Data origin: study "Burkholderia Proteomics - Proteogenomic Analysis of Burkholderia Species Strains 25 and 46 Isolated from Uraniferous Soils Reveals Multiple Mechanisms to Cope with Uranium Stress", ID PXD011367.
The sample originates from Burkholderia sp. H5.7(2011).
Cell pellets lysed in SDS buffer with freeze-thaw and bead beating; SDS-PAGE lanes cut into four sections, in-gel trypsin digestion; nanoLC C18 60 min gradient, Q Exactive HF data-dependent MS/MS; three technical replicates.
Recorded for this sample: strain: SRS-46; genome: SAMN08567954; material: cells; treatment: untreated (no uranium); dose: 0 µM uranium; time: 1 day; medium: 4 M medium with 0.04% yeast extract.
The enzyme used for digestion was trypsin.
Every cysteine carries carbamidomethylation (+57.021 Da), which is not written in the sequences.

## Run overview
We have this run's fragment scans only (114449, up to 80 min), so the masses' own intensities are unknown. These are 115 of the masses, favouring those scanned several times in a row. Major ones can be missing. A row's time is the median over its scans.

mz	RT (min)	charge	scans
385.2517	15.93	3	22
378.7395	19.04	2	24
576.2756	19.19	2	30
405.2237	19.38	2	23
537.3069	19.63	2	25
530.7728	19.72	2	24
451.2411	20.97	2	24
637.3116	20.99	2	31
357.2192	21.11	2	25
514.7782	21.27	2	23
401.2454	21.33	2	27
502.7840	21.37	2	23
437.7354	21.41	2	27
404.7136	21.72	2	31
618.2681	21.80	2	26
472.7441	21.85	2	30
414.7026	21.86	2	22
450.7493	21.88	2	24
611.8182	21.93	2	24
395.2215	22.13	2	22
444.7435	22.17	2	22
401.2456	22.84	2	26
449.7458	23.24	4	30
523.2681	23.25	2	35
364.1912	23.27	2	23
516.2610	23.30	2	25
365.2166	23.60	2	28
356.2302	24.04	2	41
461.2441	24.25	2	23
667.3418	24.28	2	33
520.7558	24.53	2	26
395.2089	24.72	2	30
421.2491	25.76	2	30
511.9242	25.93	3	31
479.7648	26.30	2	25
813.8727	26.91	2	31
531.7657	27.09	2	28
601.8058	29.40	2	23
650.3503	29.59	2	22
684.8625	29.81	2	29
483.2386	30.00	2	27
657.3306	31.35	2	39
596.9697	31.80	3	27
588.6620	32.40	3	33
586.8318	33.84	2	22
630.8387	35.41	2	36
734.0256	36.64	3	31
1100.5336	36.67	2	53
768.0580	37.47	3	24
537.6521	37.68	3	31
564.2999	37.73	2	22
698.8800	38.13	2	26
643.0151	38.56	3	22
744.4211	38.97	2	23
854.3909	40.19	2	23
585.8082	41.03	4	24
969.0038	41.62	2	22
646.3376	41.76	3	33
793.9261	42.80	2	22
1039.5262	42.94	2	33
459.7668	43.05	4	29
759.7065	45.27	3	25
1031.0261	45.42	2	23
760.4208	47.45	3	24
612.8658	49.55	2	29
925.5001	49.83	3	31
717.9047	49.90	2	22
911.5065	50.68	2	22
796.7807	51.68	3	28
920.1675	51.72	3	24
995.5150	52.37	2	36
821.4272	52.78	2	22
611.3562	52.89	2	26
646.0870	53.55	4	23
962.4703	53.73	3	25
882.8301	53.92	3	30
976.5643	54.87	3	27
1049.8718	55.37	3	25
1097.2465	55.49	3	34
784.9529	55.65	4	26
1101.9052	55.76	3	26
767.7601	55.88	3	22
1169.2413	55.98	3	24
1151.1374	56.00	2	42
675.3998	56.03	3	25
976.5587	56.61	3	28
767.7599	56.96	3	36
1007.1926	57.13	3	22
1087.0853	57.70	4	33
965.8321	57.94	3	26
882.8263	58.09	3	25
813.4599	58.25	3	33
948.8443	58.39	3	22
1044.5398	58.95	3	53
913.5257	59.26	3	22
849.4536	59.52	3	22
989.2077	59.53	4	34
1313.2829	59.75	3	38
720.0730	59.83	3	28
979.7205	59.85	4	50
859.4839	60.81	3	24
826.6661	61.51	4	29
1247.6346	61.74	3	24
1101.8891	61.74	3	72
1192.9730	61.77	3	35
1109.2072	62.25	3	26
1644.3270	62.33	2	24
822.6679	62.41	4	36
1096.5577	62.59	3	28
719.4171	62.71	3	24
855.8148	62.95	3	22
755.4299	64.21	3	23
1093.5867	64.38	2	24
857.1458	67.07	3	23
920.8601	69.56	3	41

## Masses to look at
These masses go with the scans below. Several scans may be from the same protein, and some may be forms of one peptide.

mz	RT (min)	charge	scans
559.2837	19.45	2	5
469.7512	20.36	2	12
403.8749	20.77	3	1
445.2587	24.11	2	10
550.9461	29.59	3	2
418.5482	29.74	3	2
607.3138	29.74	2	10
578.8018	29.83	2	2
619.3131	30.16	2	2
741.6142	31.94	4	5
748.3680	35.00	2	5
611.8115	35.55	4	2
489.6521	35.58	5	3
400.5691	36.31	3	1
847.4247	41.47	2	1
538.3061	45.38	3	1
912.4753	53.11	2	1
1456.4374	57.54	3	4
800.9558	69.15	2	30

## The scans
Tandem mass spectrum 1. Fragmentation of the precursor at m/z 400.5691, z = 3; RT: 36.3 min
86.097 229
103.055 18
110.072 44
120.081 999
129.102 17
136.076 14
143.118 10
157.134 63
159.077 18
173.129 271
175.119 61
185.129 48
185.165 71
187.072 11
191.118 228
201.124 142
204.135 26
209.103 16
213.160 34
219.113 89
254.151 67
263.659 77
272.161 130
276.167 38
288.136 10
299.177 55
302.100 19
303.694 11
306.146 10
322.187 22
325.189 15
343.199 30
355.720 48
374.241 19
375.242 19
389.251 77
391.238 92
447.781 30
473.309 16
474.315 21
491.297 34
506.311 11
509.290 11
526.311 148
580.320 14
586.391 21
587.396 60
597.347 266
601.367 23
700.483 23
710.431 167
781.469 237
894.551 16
Candidate: FASLALAHLTR
Chance of being right: 50%
Alternatives: FASLAIAHLTR - 50%
Protein: DUF2891 domain-containing protein (DM43_1185, A0AA88Z0B7, Burkholderia cepacia)
Peak annotations for the leading candidate: y1 at 175.119; y2 at 276.167; y3 at 389.251; y4 at 526.311; y4 2+ at 263.659; y5 at 597.347; y5 2+ at 299.177; y6 at 710.431; y6 2+ at 355.720; y7 at 781.469; y7 2+ at 391.238; y8 at 894.551; y8 2+ at 447.781; y9 2+ at 491.297; b2 at 219.113; b3 at 306.146; y5-NH3 at 580.320; b3-H2O at 288.136; a2 at 191.118; internal-LA-CO at 157.134; internal-AS at 159.077; internal-SL-CO at 173.129; internal-LA at 185.129; internal-SL at 201.124; internal-AH at 209.103; internal-ASL-H2O at 254.151; internal-ASL at 272.161; internal-LAH at 322.187; internal-ASLA at 343.199; Imm-L/I at 86.097; Imm-H at 110.072; Imm-F at 120.081

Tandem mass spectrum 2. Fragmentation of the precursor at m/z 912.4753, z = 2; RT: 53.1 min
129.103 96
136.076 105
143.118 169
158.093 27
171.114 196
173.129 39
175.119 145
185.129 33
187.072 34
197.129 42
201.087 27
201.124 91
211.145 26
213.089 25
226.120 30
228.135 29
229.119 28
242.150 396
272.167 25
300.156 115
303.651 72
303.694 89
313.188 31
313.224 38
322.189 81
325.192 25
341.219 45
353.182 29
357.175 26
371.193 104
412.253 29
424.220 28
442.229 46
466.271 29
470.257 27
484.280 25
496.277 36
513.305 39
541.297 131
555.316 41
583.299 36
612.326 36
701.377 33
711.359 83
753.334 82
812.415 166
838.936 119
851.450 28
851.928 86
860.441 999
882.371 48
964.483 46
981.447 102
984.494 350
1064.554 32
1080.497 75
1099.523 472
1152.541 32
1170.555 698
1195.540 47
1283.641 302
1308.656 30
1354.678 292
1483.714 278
Candidate: GIAVEALADATTQNFFR
Chance of being right: 99%
Protein: TatD family deoxyribonuclease (CO711_01140, A0ABM6NNZ5, Burkholderia cepacia)
Peak annotations: y1 at 175.119; y2 at 322.189; y4 at 583.299; y5 at 711.359; y6 at 812.415; y8 at 984.494; y9 at 1099.523; y10 at 1170.555; y11 at 1283.641; y12 at 1354.678; y13 at 1483.714; b2 at 171.114; b3 at 242.150; b4 at 341.219; b5 at 470.257; b6 at 541.297; y1-NH3 at 158.093; y10-H2O at 1152.541; a2 at 143.118; a4 at 313.224; a6 at 513.305; internal-IA at 185.129; internal-AD at 187.072; internal-EA at 201.087; internal-VE-CO at 201.124; internal-VE at 229.119; internal-AVE at 300.156; internal-AVEA at 371.193

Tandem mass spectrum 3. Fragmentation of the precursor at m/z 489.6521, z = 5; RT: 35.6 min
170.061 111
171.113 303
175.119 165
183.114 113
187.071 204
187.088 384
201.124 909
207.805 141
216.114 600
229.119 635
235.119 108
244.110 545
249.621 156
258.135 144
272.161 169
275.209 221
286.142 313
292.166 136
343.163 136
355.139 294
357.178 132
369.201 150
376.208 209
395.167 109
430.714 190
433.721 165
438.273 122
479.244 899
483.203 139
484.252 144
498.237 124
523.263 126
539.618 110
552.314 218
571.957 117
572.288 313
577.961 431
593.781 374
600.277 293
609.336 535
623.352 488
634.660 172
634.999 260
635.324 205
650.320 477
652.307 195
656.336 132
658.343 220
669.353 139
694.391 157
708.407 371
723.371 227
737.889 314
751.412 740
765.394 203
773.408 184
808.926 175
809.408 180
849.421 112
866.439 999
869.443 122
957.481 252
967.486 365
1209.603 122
Candidate: VEGWAGIDAAHKEITDGAANYKK
Chance of being right: 99%
Protein: Inorganic pyrophosphatase (ppa, A0A1R1JFB5, Burkholderia ubonensis)
Peak annotations: y2 at 275.209; y3 at 438.273; y4 at 552.314; y5 at 623.352; y6 at 694.391; y7 at 751.412; y7 2+ at 376.208; y8 at 866.439; y8 2+ at 433.721; y9 at 967.486; y9 2+ at 484.252; y11 at 1209.603; y12 2+ at 669.353; y13 2+ at 737.889; y14 2+ at 773.408; y15 2+ at 808.926; y15 3+ at 539.618; y16 3+ at 577.961; y18 3+ at 634.660; y19 3+ at 658.343; b2 at 229.119; b3 at 286.142; b6 at 600.277; y8-NH3 at 849.421; a2 at 201.124; a6 at 572.288; internal-GI at 171.113; internal-EG at 187.071; internal-GW-CO at 216.114; internal-GW at 244.110; internal-YK at 292.166; internal-AGID at 357.178; internal-DAAH at 395.167; y18 3+ isotope at 634.999

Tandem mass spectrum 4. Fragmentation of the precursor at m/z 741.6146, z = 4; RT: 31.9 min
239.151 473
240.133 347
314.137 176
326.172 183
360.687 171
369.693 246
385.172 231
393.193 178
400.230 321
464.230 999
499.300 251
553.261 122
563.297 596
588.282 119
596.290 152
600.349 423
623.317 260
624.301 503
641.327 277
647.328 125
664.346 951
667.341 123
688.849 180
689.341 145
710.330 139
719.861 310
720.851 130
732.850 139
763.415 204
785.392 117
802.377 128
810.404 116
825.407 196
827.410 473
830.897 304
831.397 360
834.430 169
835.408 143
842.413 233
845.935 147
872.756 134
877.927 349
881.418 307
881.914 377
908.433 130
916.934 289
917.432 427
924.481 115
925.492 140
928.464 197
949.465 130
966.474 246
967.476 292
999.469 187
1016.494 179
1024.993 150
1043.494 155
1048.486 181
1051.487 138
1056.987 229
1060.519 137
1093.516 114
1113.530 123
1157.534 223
Candidate: unassigned

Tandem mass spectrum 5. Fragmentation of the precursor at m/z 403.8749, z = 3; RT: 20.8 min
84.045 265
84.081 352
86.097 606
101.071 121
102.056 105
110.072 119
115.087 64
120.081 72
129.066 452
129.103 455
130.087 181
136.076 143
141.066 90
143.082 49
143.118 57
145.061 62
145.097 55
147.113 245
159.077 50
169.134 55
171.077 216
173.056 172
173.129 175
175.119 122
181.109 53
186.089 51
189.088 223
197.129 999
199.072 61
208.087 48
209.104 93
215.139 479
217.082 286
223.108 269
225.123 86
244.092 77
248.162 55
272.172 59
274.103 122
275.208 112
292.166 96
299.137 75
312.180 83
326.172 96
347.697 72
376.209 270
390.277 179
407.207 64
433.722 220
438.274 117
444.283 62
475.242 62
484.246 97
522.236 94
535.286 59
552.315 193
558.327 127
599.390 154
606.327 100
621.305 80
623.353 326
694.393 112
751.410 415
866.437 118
Against scan 3, this peptide measures about 1234.62 Da lighter. The peaks in common include scan 3's y4, y5, y6, y7, y7 2+, y8, y8 2+ and y9 2+.
Candidate: EITDGAANYKK
Chance of being right: 99%
Protein: Inorganic pyrophosphatase (ppa, A0A1R1JFB5, Burkholderia ubonensis)
Peak annotations: y1 at 147.113; y2 at 275.208; y3 at 438.274; y4 at 552.315; y5 at 623.353; y5 2+ at 312.180; y6 at 694.393; y6 2+ at 347.697; y7 at 751.410; y7 2+ at 376.209; y8 at 866.437; y8 2+ at 433.722; y9 2+ at 484.246; y1-H2O at 129.103; y1-NH3 at 130.087; y4-NH3 at 535.286; y5-NH3 at 606.327; y9-H2O 2+ at 475.242; b2-H2O at 225.123; b3-H2O at 326.172; a1 at 102.056; a2 at 215.139; internal-GA-CO at 101.071; internal-AA-CO at 115.087; internal-GA at 129.066; internal-AA at 143.082; internal-DG-CO at 145.061; internal-DG at 173.056; internal-AN at 186.089; internal-TD-CO at 189.088; internal-TD-H2O at 199.072; internal-TD at 217.082; internal-DGA at 244.092; internal-TDG at 274.103; internal-YK at 292.166; Imm-E-H2O at 84.045; Imm-K-NH3 at 84.081; Imm-L/I at 86.097; Imm-Y at 136.076

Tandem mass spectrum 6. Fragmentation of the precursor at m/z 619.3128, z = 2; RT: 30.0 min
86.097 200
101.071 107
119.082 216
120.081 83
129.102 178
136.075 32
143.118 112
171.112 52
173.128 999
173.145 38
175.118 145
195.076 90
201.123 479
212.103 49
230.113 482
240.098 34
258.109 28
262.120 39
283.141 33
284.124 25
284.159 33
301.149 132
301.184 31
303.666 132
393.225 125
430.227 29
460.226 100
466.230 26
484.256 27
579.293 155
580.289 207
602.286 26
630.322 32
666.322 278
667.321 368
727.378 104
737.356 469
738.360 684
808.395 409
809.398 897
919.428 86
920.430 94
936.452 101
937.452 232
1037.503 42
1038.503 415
Candidate: SITQAASGEAFR
Chance of being right: 99%
Protein: Membrane protein (VL15_33825, A0A0J5WG35, Burkholderia cepacia)
Peak annotations: y1 at 175.118; y3 at 393.225; y5 at 579.293; y6 at 666.322; y7 at 737.356; y8 at 808.395; y9 at 936.452; y10 at 1037.503; b2 at 201.123; b4 at 430.227; y9-NH3 at 919.428; b3-H2O at 284.159; a2 at 173.128; internal-TQ-H2O at 212.103; internal-TQ at 230.113; internal-GEA-H2O at 240.098; internal-GEA at 258.109; internal-TQA-H2O at 283.141; internal-TQA at 301.149; Imm-L/I at 86.097; Imm-Q at 101.071; Imm-F at 120.081; y9-NH3 isotope at 920.430

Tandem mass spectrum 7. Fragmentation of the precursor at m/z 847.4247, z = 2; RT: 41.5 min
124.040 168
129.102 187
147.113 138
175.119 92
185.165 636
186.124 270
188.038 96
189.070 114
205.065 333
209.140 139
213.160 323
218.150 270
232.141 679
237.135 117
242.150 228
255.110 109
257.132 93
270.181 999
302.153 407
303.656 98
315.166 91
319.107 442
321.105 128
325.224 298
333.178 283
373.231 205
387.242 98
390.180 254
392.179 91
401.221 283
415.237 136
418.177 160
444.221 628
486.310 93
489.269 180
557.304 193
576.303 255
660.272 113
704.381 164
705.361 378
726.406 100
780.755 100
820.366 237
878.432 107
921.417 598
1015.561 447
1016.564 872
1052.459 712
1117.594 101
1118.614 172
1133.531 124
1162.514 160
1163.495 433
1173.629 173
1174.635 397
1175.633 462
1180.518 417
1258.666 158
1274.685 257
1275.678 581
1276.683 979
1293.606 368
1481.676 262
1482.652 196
Candidate: VLGMLQMTDESGVDAK
Chance of being right: 90%
Protein: Inorganic pyrophosphatase (ppa, A0A1R1JFB5, Burkholderia ubonensis)
Peak annotations: y1 at 147.113; y2 at 218.150; y3 at 333.178; y5 at 489.269; y6 at 576.303; y8 at 820.366; y9 at 921.417; y10 at 1052.459; y11 at 1180.518; y12 at 1293.606; y14 at 1481.676; b2 at 213.160; b3 at 270.181; b4 at 401.221; y1-H2O at 129.102; y3-H2O at 315.166; y11-H2O at 1162.514; y11-NH3 at 1163.495; a2 at 185.165; a4 at 373.231; internal-LGM at 302.153; internal-LGML at 415.237
Probably co-isolated: GM(ox)NVTGTPTIFLPDGR (2+), giving y1 at 175.119; b2 at 205.065; y2 at 232.141; b3 at 319.107; b4 at 418.177; y4 at 444.221; y5 at 557.304; y9 at 1015.561; y11 at 1173.629; y12 at 1274.685

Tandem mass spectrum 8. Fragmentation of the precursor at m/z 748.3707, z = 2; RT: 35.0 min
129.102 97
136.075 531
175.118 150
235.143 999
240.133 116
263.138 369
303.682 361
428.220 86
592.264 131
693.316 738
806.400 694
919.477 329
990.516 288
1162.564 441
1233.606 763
Candidate: YVAGDALITGSTGDR
Chance of being right: 99%
Protein: PGDYG protein (WK57_08560, A0AA40RC54, Burkholderia ubonensis)
Peak annotations: y1 at 175.118; y6 at 592.264; y7 at 693.316; y8 at 806.400; y9 at 919.477; y10 at 990.516; y12 at 1162.564; y13 at 1233.606; b2 at 263.138; a2 at 235.143; Imm-Y at 136.075

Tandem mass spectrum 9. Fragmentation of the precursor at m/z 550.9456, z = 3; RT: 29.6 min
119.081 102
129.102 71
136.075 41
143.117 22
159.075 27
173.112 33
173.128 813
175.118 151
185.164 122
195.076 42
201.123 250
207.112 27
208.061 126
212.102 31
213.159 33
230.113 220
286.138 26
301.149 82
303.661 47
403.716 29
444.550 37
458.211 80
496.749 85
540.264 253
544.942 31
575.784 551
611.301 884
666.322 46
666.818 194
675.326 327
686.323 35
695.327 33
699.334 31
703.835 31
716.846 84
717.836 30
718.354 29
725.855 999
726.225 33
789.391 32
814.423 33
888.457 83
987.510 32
Candidate: SITQAASGEAFRAGER
Chance of being right: 99%
Protein: Membrane protein (VL15_33825, A0A0J5WG35, Burkholderia cepacia)
Peak annotations: y1 at 175.118; y7 2+ at 403.716; y9 2+ at 496.749; y10 2+ at 540.264; y11 2+ at 575.784; y12 2+ at 611.301; y13 2+ at 675.326; y14 2+ at 725.855; b2 at 201.123; y7-NH3 at 789.391; y13-H2O 2+ at 666.322; y13-NH3 2+ at 666.818; y14-H2O 2+ at 716.846; b8-NH3 at 699.334; a2 at 173.128; parent-H2O 3+ at 544.942; internal-AS at 159.075; internal-TQ-H2O at 212.102; internal-TQ at 230.113; internal-TQA at 301.149

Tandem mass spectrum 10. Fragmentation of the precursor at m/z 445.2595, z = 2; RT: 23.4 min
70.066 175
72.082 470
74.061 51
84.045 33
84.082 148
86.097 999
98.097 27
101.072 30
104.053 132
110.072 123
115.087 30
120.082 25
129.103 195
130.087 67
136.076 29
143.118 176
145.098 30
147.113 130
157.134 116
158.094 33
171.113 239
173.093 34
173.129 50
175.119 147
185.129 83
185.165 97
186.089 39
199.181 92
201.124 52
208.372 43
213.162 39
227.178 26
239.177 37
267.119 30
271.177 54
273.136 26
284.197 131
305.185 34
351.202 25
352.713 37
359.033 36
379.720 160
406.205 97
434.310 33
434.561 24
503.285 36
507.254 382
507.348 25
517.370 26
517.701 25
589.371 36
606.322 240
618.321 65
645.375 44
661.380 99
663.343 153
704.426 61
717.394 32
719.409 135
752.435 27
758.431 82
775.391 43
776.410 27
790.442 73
Candidate: VALVTGSSR
Chance of being right: 50%
Alternatives: VAIVTGSSR - 50%
Protein: 3-ketoacyl-ACP reductase (CO711_04700, A0ABN5CNK8, Burkholderia cepacia)
Peak annotations for the leading candidate: y1 at 175.119; y4 at 406.205; y5 at 507.254; y6 at 606.322; y7 at 719.409; y8 at 790.442; b2 at 171.113; b3 at 284.197; y1-NH3 at 158.094; y7-H2O 2+ at 351.202; a2 at 143.118; internal-AL-CO at 157.134; internal-VT-CO at 173.129; internal-AL at 185.129; internal-LV-CO at 185.165; internal-VT at 201.124; internal-LV at 213.162; Imm-V at 72.082; Imm-T at 74.061; Imm-L/I at 86.097

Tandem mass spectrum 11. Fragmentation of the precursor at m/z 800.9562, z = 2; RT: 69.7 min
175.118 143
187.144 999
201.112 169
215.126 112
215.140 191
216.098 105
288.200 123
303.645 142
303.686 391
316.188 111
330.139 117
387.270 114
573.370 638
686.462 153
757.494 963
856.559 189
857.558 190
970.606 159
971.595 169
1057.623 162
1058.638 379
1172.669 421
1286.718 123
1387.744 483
Candidate: no peptide assigned

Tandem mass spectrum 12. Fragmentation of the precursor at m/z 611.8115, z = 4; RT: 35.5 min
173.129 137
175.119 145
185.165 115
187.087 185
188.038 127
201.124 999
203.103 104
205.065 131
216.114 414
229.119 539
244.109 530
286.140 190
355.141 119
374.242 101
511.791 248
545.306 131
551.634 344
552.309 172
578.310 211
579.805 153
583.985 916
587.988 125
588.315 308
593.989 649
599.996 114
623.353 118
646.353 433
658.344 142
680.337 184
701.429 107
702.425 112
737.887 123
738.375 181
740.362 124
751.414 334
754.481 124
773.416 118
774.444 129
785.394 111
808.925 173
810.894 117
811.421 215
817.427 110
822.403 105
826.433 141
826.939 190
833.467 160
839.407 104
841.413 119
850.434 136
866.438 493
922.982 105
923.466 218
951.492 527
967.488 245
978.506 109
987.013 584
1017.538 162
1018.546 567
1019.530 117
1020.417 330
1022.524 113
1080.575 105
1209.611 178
Same neutral mass as scan 3, at another charge and at about the same time. Shared peaks include that scan's y7, y8, y9, y11, y13 2+, y14 2+, y15 2+ and y19 3+.
Candidate: VEGWAGIDAAHKEITDGAANYKK
Chance of being right: 99%
Protein: Inorganic pyrophosphatase (ppa, A0A1R1JFB5, Burkholderia ubonensis)
Peak annotations: y4 at 552.309; y5 at 623.353; y7 at 751.414; y8 at 866.438; y9 at 967.488; y10 at 1080.575; y11 at 1209.611; y13 2+ at 737.887; y14 2+ at 773.416; y15 2+ at 808.925; y17 2+ at 922.982; y18 2+ at 951.492; y19 2+ at 987.013; y19 3+ at 658.344; b2 at 229.119; b3 at 286.140; y19-NH3 2+ at 978.506; a2 at 201.124

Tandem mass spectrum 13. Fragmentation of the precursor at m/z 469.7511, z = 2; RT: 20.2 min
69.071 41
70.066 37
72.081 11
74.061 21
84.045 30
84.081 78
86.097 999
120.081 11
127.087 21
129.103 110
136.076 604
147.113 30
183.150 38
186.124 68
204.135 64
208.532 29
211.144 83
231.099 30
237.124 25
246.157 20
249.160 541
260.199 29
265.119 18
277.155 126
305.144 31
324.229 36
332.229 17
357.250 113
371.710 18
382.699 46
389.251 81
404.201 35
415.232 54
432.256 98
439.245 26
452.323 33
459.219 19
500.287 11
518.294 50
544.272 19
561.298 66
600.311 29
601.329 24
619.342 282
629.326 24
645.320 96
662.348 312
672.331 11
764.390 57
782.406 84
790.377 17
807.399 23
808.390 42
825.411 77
Candidate: IYTDVTAR
Chance of being right: 98%
Protein: TetR family transcriptional regulator (WJ68_35345, A0ABD4E970, Burkholderia ubonensis)
Peak annotations: y2 at 246.157; y5 at 561.298; y6 at 662.348; y7 at 825.411; b2 at 277.155; b7 at 764.390; y5-NH3 at 544.272; y6-NH3 at 645.320; y7-H2O at 807.399; y7-NH3 at 808.390; y7-H2O 2+ at 404.201; a2 at 249.160; internal-YT-CO at 237.124; internal-YT at 265.119; Imm-V at 72.081; Imm-T at 74.061; Imm-L/I at 86.097; Imm-Y at 136.076

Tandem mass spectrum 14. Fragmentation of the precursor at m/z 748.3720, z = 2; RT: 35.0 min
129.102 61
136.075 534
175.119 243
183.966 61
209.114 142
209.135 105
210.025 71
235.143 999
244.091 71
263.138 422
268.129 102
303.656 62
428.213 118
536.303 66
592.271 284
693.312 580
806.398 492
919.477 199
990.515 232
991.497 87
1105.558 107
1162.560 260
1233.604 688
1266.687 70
The same precursor as scan 8 and at about the same time. Recurring here: scan 8's y1, y6, y7, y8, y9, y10, y12 and y13.
Candidate: YVAGDALITGSTGDR
Chance of being right: 99%
Protein: PGDYG protein (WK57_08560, A0AA40RC54, Burkholderia ubonensis)
Peak annotations: y1 at 175.119; y6 at 592.271; y7 at 693.312; y8 at 806.398; y9 at 919.477; y10 at 990.515; y11 at 1105.558; y12 at 1162.560; y13 at 1233.604; b2 at 263.138; a2 at 235.143; internal-AGD at 244.091; Imm-Y at 136.075

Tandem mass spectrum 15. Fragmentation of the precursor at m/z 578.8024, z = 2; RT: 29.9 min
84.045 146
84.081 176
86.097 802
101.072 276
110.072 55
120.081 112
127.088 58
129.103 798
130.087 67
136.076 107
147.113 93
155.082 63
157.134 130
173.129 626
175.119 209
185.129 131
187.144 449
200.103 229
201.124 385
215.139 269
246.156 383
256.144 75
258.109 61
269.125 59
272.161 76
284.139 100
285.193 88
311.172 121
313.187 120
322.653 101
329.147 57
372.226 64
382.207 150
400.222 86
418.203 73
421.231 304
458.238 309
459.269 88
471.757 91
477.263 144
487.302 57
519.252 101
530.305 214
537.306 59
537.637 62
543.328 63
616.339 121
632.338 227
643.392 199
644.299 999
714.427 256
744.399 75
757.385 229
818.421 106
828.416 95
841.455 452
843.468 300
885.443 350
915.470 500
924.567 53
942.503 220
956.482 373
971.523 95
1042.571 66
Candidate: SLAGALPADDAR
Chance of being right: 99%
Protein: DUF2891 domain-containing protein (DM43_1185, A0AA88Z0B7, Burkholderia cepacia)
Peak annotations: y1 at 175.119; y2 at 246.156; y6 at 644.299; y6 2+ at 322.653; y7 at 757.385; y8 at 828.416; y9 at 885.443; y10 at 956.482; b2 at 201.124; b3 at 272.161; b5 at 400.222; b4-H2O at 311.172; b5-H2O at 382.207; a2 at 173.129; a5 at 372.226; internal-AGA at 200.103; internal-LAGA at 313.187; Imm-L/I at 86.097

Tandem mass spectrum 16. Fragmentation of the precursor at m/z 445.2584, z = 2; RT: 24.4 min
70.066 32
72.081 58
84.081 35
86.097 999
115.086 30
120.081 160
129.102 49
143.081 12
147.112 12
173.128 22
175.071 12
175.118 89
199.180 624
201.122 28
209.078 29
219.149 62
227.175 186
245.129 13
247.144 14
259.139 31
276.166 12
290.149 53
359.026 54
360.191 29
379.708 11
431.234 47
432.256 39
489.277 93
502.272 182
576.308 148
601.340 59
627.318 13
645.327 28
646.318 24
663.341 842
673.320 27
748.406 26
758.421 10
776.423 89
Candidate: LLSSGGVTR
Chance of being right: 99%
Protein: Membrane protein (VL15_33825, A0A0J5WG35, Burkholderia cepacia)
Peak annotations: y1 at 175.118; y2 at 276.166; y4 at 432.256; y5 at 489.277; y6 at 576.308; y7 at 663.341; y8 at 776.423; b2 at 227.175; y2-NH3 at 259.139; y7-H2O at 645.327; y7-NH3 at 646.318; y8-H2O at 758.421; y8-H2O 2+ at 379.708; a2 at 199.180; internal-LS-CO at 173.128; internal-SS at 175.071; internal-LS at 201.122; Imm-V at 72.081; Imm-L/I at 86.097

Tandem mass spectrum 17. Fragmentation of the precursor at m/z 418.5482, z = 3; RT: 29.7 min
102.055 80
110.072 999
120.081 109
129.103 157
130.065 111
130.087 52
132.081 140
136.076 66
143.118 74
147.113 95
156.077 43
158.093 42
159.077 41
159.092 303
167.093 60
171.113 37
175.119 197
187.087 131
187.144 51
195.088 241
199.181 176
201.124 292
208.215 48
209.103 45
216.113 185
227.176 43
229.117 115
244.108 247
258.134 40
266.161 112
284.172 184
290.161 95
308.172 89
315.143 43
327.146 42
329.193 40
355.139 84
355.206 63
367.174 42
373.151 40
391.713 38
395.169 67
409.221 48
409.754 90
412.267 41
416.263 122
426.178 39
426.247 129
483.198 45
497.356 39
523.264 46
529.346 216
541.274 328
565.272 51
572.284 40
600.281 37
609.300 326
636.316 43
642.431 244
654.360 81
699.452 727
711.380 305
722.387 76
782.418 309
Candidate: VEGWAGIDAAHK
Chance of being right: 99%
Protein: Inorganic pyrophosphatase (ppa, A0A1R1JFB5, Burkholderia ubonensis)
Peak annotations: y1 at 147.113; y2 at 284.172; y3 at 355.206; y4 at 426.247; y5 at 541.274; y6 at 654.360; y7 at 711.380; y8 at 782.418; y8 2+ at 391.713; b2 at 229.117; b6 at 600.281; y1-H2O at 129.103; y1-NH3 at 130.087; y2-H2O at 266.161; y4-NH3 at 409.221; y5-H2O at 523.264; a2 at 201.124; a6 at 572.284; internal-GI-CO at 143.118; internal-GI at 171.113; internal-AH at 209.103; internal-GW-CO at 216.113; internal-GW at 244.108; internal-GWA at 315.143; internal-EGW-H2O at 355.139; internal-EGW at 373.151; internal-DAAH at 395.169; Imm-E at 102.055; Imm-H at 110.072; Imm-W at 159.092
Probably co-isolated: HGLLGLAR (2+), giving y1 at 175.119; b2 at 195.088; b3 at 308.172; y4 at 416.263; y5 at 529.346; y6 at 642.431; y7 at 699.452

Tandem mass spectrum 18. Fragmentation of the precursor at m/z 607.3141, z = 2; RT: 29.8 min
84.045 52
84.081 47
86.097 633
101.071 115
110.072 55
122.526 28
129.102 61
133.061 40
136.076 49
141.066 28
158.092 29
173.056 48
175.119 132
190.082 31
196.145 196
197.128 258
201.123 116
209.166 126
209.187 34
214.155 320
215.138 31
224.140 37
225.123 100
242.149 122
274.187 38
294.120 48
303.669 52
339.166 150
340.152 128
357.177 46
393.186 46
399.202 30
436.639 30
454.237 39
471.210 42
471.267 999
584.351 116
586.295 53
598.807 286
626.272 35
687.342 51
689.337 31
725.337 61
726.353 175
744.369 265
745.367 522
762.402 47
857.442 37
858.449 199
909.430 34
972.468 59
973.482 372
Candidate: QLDLGTDPQAR
Chance of being right: 99%
Protein: PGDYG protein (WK57_08560, A0AA40RC54, Burkholderia ubonensis)
Peak annotations: y1 at 175.119; y4 at 471.267; y5 at 586.295; y6 at 687.342; y7 at 744.369; y8 at 857.442; y9 at 972.468; b2 at 242.149; b3 at 357.177; y1-NH3 at 158.092; y4-NH3 at 454.237; y7-H2O at 726.353; b2-H2O at 224.140; b2-NH3 at 225.123; b3-H2O at 339.166; b3-NH3 at 340.152; a1 at 101.071; a2 at 214.155; Imm-Q-NH3 at 84.045; Imm-L/I at 86.097

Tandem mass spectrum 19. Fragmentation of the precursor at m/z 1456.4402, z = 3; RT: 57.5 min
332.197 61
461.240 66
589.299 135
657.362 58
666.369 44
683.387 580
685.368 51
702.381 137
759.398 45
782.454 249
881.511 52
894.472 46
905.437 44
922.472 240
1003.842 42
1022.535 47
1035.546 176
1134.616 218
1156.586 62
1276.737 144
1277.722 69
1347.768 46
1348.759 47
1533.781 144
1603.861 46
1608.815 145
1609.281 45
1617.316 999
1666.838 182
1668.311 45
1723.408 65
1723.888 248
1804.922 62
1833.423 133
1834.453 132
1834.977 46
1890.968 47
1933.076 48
Candidate: unknown

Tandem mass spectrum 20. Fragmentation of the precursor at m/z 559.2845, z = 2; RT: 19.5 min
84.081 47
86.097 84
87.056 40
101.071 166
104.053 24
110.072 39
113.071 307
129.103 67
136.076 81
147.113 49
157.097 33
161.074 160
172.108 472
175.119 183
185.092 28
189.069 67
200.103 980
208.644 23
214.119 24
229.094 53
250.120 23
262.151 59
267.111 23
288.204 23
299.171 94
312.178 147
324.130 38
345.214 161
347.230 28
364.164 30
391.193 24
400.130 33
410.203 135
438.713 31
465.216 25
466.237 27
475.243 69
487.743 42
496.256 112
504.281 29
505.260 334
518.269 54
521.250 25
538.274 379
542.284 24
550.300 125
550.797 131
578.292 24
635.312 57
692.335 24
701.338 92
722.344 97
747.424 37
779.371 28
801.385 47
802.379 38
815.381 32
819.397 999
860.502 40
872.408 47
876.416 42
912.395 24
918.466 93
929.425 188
Candidate: GAAVTSEQQAR
Chance of being right: 25%
Alternatives: anything else - 75%
Protein: Phage tail family protein (DM43_3505, A0AA88Z9I6, Burkholderia cepacia), if the peptide is right
Peak annotations: y1 at 175.119; y7 at 819.397; y7 2+ at 410.203; y8 at 918.466; b3 at 200.103; b4 at 299.171; b9 at 872.408; y7-H2O at 801.385; a2 at 101.071; a3 at 172.108
Probably co-isolated: GMGGNYPEHR (2+), giving b2 at 189.069; y2 at 312.178; y4 at 538.274; y5 at 701.338; y6 at 815.381; y8 at 929.425

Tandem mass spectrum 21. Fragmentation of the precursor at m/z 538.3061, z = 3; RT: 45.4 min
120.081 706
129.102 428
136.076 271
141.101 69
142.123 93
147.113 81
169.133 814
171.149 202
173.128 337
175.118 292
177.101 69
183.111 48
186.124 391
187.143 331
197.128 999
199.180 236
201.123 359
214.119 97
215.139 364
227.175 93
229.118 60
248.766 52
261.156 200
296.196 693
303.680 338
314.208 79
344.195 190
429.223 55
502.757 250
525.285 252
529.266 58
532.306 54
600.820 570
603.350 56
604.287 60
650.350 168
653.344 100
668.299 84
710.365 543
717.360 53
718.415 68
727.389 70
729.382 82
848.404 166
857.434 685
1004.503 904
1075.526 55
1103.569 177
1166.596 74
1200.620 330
Candidate: ITVVPVFFGQGGHVR
Chance of being right: 99%
Protein: Cobalamin biosynthesis protein CbiX (WT26_16770, A0A1B4PUE6, Burkholderia cepacia)
Peak annotations: y1 at 175.118; y5 at 525.285; y6 at 653.344; y7 at 710.365; y8 at 857.434; y8 2+ at 429.223; y9 at 1004.503; y9 2+ at 502.757; y10 at 1103.569; y11 at 1200.620; y11 2+ at 600.820; y12 2+ at 650.350; b2 at 215.139; b3 at 314.208; b2-H2O at 197.128; b3-H2O at 296.196; a2 at 187.143; parent-H2O 3+ at 532.306; internal-TV-CO at 173.128; internal-TV-H2O at 183.111; internal-TV at 201.123; internal-PVF at 344.195; Imm-F at 120.081

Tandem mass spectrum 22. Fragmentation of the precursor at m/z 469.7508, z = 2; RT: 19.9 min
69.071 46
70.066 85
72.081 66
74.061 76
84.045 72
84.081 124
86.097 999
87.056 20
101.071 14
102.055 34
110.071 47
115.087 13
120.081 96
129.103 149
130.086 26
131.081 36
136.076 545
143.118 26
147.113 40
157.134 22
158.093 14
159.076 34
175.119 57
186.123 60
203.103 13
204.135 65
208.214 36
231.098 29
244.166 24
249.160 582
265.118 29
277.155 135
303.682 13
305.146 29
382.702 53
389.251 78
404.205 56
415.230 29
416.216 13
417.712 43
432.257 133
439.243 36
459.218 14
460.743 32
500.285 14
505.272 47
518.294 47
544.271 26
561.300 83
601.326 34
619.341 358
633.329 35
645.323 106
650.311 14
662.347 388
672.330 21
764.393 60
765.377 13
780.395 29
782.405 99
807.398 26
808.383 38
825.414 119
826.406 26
The same precursor as scan 13 and at about the same time. Recurring here: scan 13's b2, y5, y6 and y7.
Candidate: IYTDVTAR
Chance of being right: 95%
Protein: TetR family transcriptional regulator (WJ68_35345, A0ABD4E970, Burkholderia ubonensis)
Peak annotations: y1 at 175.119; y5 at 561.300; y6 at 662.347; y7 at 825.414; b2 at 277.155; y1-NH3 at 158.093; y5-NH3 at 544.271; y6-NH3 at 645.323; y7-H2O at 807.398; y7-NH3 at 808.383; y7-H2O 2+ at 404.205; a2 at 249.160; parent-H2O 2+ at 460.743; internal-YT at 265.118; Imm-V at 72.081; Imm-T at 74.061; Imm-L/I at 86.097; Imm-Y at 136.076

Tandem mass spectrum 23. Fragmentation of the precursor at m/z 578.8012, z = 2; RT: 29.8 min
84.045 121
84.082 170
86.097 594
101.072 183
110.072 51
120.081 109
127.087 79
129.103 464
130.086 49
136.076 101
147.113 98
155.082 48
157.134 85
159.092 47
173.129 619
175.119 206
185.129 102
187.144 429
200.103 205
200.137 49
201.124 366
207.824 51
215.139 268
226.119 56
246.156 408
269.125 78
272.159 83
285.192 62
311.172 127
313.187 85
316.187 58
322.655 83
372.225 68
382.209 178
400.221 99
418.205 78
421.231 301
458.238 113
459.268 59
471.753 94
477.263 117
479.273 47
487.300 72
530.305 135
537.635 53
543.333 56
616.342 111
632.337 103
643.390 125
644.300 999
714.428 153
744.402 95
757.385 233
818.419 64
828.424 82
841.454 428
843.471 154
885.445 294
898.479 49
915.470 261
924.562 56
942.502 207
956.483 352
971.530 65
The same precursor as scan 15 and at about the same time. Shared peaks include scan 15's y1, y2, y6, y6 2+, y7, y8, y9 and y10.
Candidate: SLAGALPADDAR
Chance of being right: 99%
Protein: DUF2891 domain-containing protein (DM43_1185, A0AA88Z0B7, Burkholderia cepacia)
Peak annotations: y1 at 175.119; y2 at 246.156; y6 at 644.300; y6 2+ at 322.655; y7 at 757.385; y8 at 828.424; y9 at 885.445; y10 at 956.483; b2 at 201.124; b3 at 272.159; b5 at 400.221; b4-H2O at 311.172; b5-H2O at 382.209; a2 at 173.129; a5 at 372.225; internal-LA-CO at 157.134; internal-LA at 185.129; internal-AGA at 200.103; internal-LAGA at 313.187; Imm-L/I at 86.097

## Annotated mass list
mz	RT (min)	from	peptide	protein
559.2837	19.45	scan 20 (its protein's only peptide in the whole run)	GAAVTSEQQAR (only a guess)	Phage tail family protein (A0AA88Z9I6), if the peptide is right (rests on one peptide)
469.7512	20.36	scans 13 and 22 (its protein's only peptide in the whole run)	IYTDVTAR	TetR family transcriptional regulator (A0ABD4E970) (rests on one peptide)
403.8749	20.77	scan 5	EITDGAANYKK	ppa
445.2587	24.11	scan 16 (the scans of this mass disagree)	LLSSGGVTR	Membrane protein (A0A0J5WG35)
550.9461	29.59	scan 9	SITQAASGEAFRAGER	Membrane protein (A0A0J5WG35)
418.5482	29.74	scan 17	VEGWAGIDAAHK	ppa
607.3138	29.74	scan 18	QLDLGTDPQAR	PGDYG protein (A0AA40RC54)
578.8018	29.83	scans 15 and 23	SLAGALPADDAR	DUF2891 domain-containing protein (A0AA88Z0B7)
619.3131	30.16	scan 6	SITQAASGEAFR	Membrane protein (A0A0J5WG35)
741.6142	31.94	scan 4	not assigned	-
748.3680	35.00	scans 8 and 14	YVAGDALITGSTGDR	PGDYG protein (A0AA40RC54)
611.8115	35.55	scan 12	VEGWAGIDAAHKEITDGAANYKK	ppa
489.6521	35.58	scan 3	VEGWAGIDAAHKEITDGAANYKK	ppa
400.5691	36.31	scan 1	FASLALAHLTR (I or L uncertain)	DUF2891 domain-containing protein (A0AA88Z0B7)
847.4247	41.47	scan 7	VLGMLQMTDESGVDAK	ppa
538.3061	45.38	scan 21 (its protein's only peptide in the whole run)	ITVVPVFFGQGGHVR	Cobalamin biosynthesis protein CbiX (A0A1B4PUE6) (rests on one peptide)
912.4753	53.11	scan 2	GIAVEALADATTQNFFR	TatD family deoxyribonuclease (A0ABM6NNZ5)
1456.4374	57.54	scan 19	not assigned	-
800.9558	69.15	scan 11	not assigned	-

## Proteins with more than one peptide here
- Scans 1, 15 and 23: 2 peptides of DUF2891 domain-containing protein (DM43_1185, A0AA88Z0B7, Burkholderia cepacia). These scans cover residues 13-23 and 290-301 of its 340 residues.
- Scans 3, 5, 7, 12 and 17: 4 peptides of Inorganic pyrophosphatase (ppa, A0A1R1JFB5, Burkholderia ubonensis). These scans cover residues 90-105 and 153-175 of its 175 residues.
- Scans 6, 9 and 16: 3 peptides of Membrane protein (VL15_33825, A0A0J5WG35, Burkholderia cepacia). These scans cover residues 128-143 and 146-154 of its 157 residues.
- Scans 8, 14 and 18: 2 peptides of PGDYG protein (WK57_08560, A0AA40RC54, Burkholderia ubonensis). These scans cover residues 6-16 and 44-58 of its 144 residues.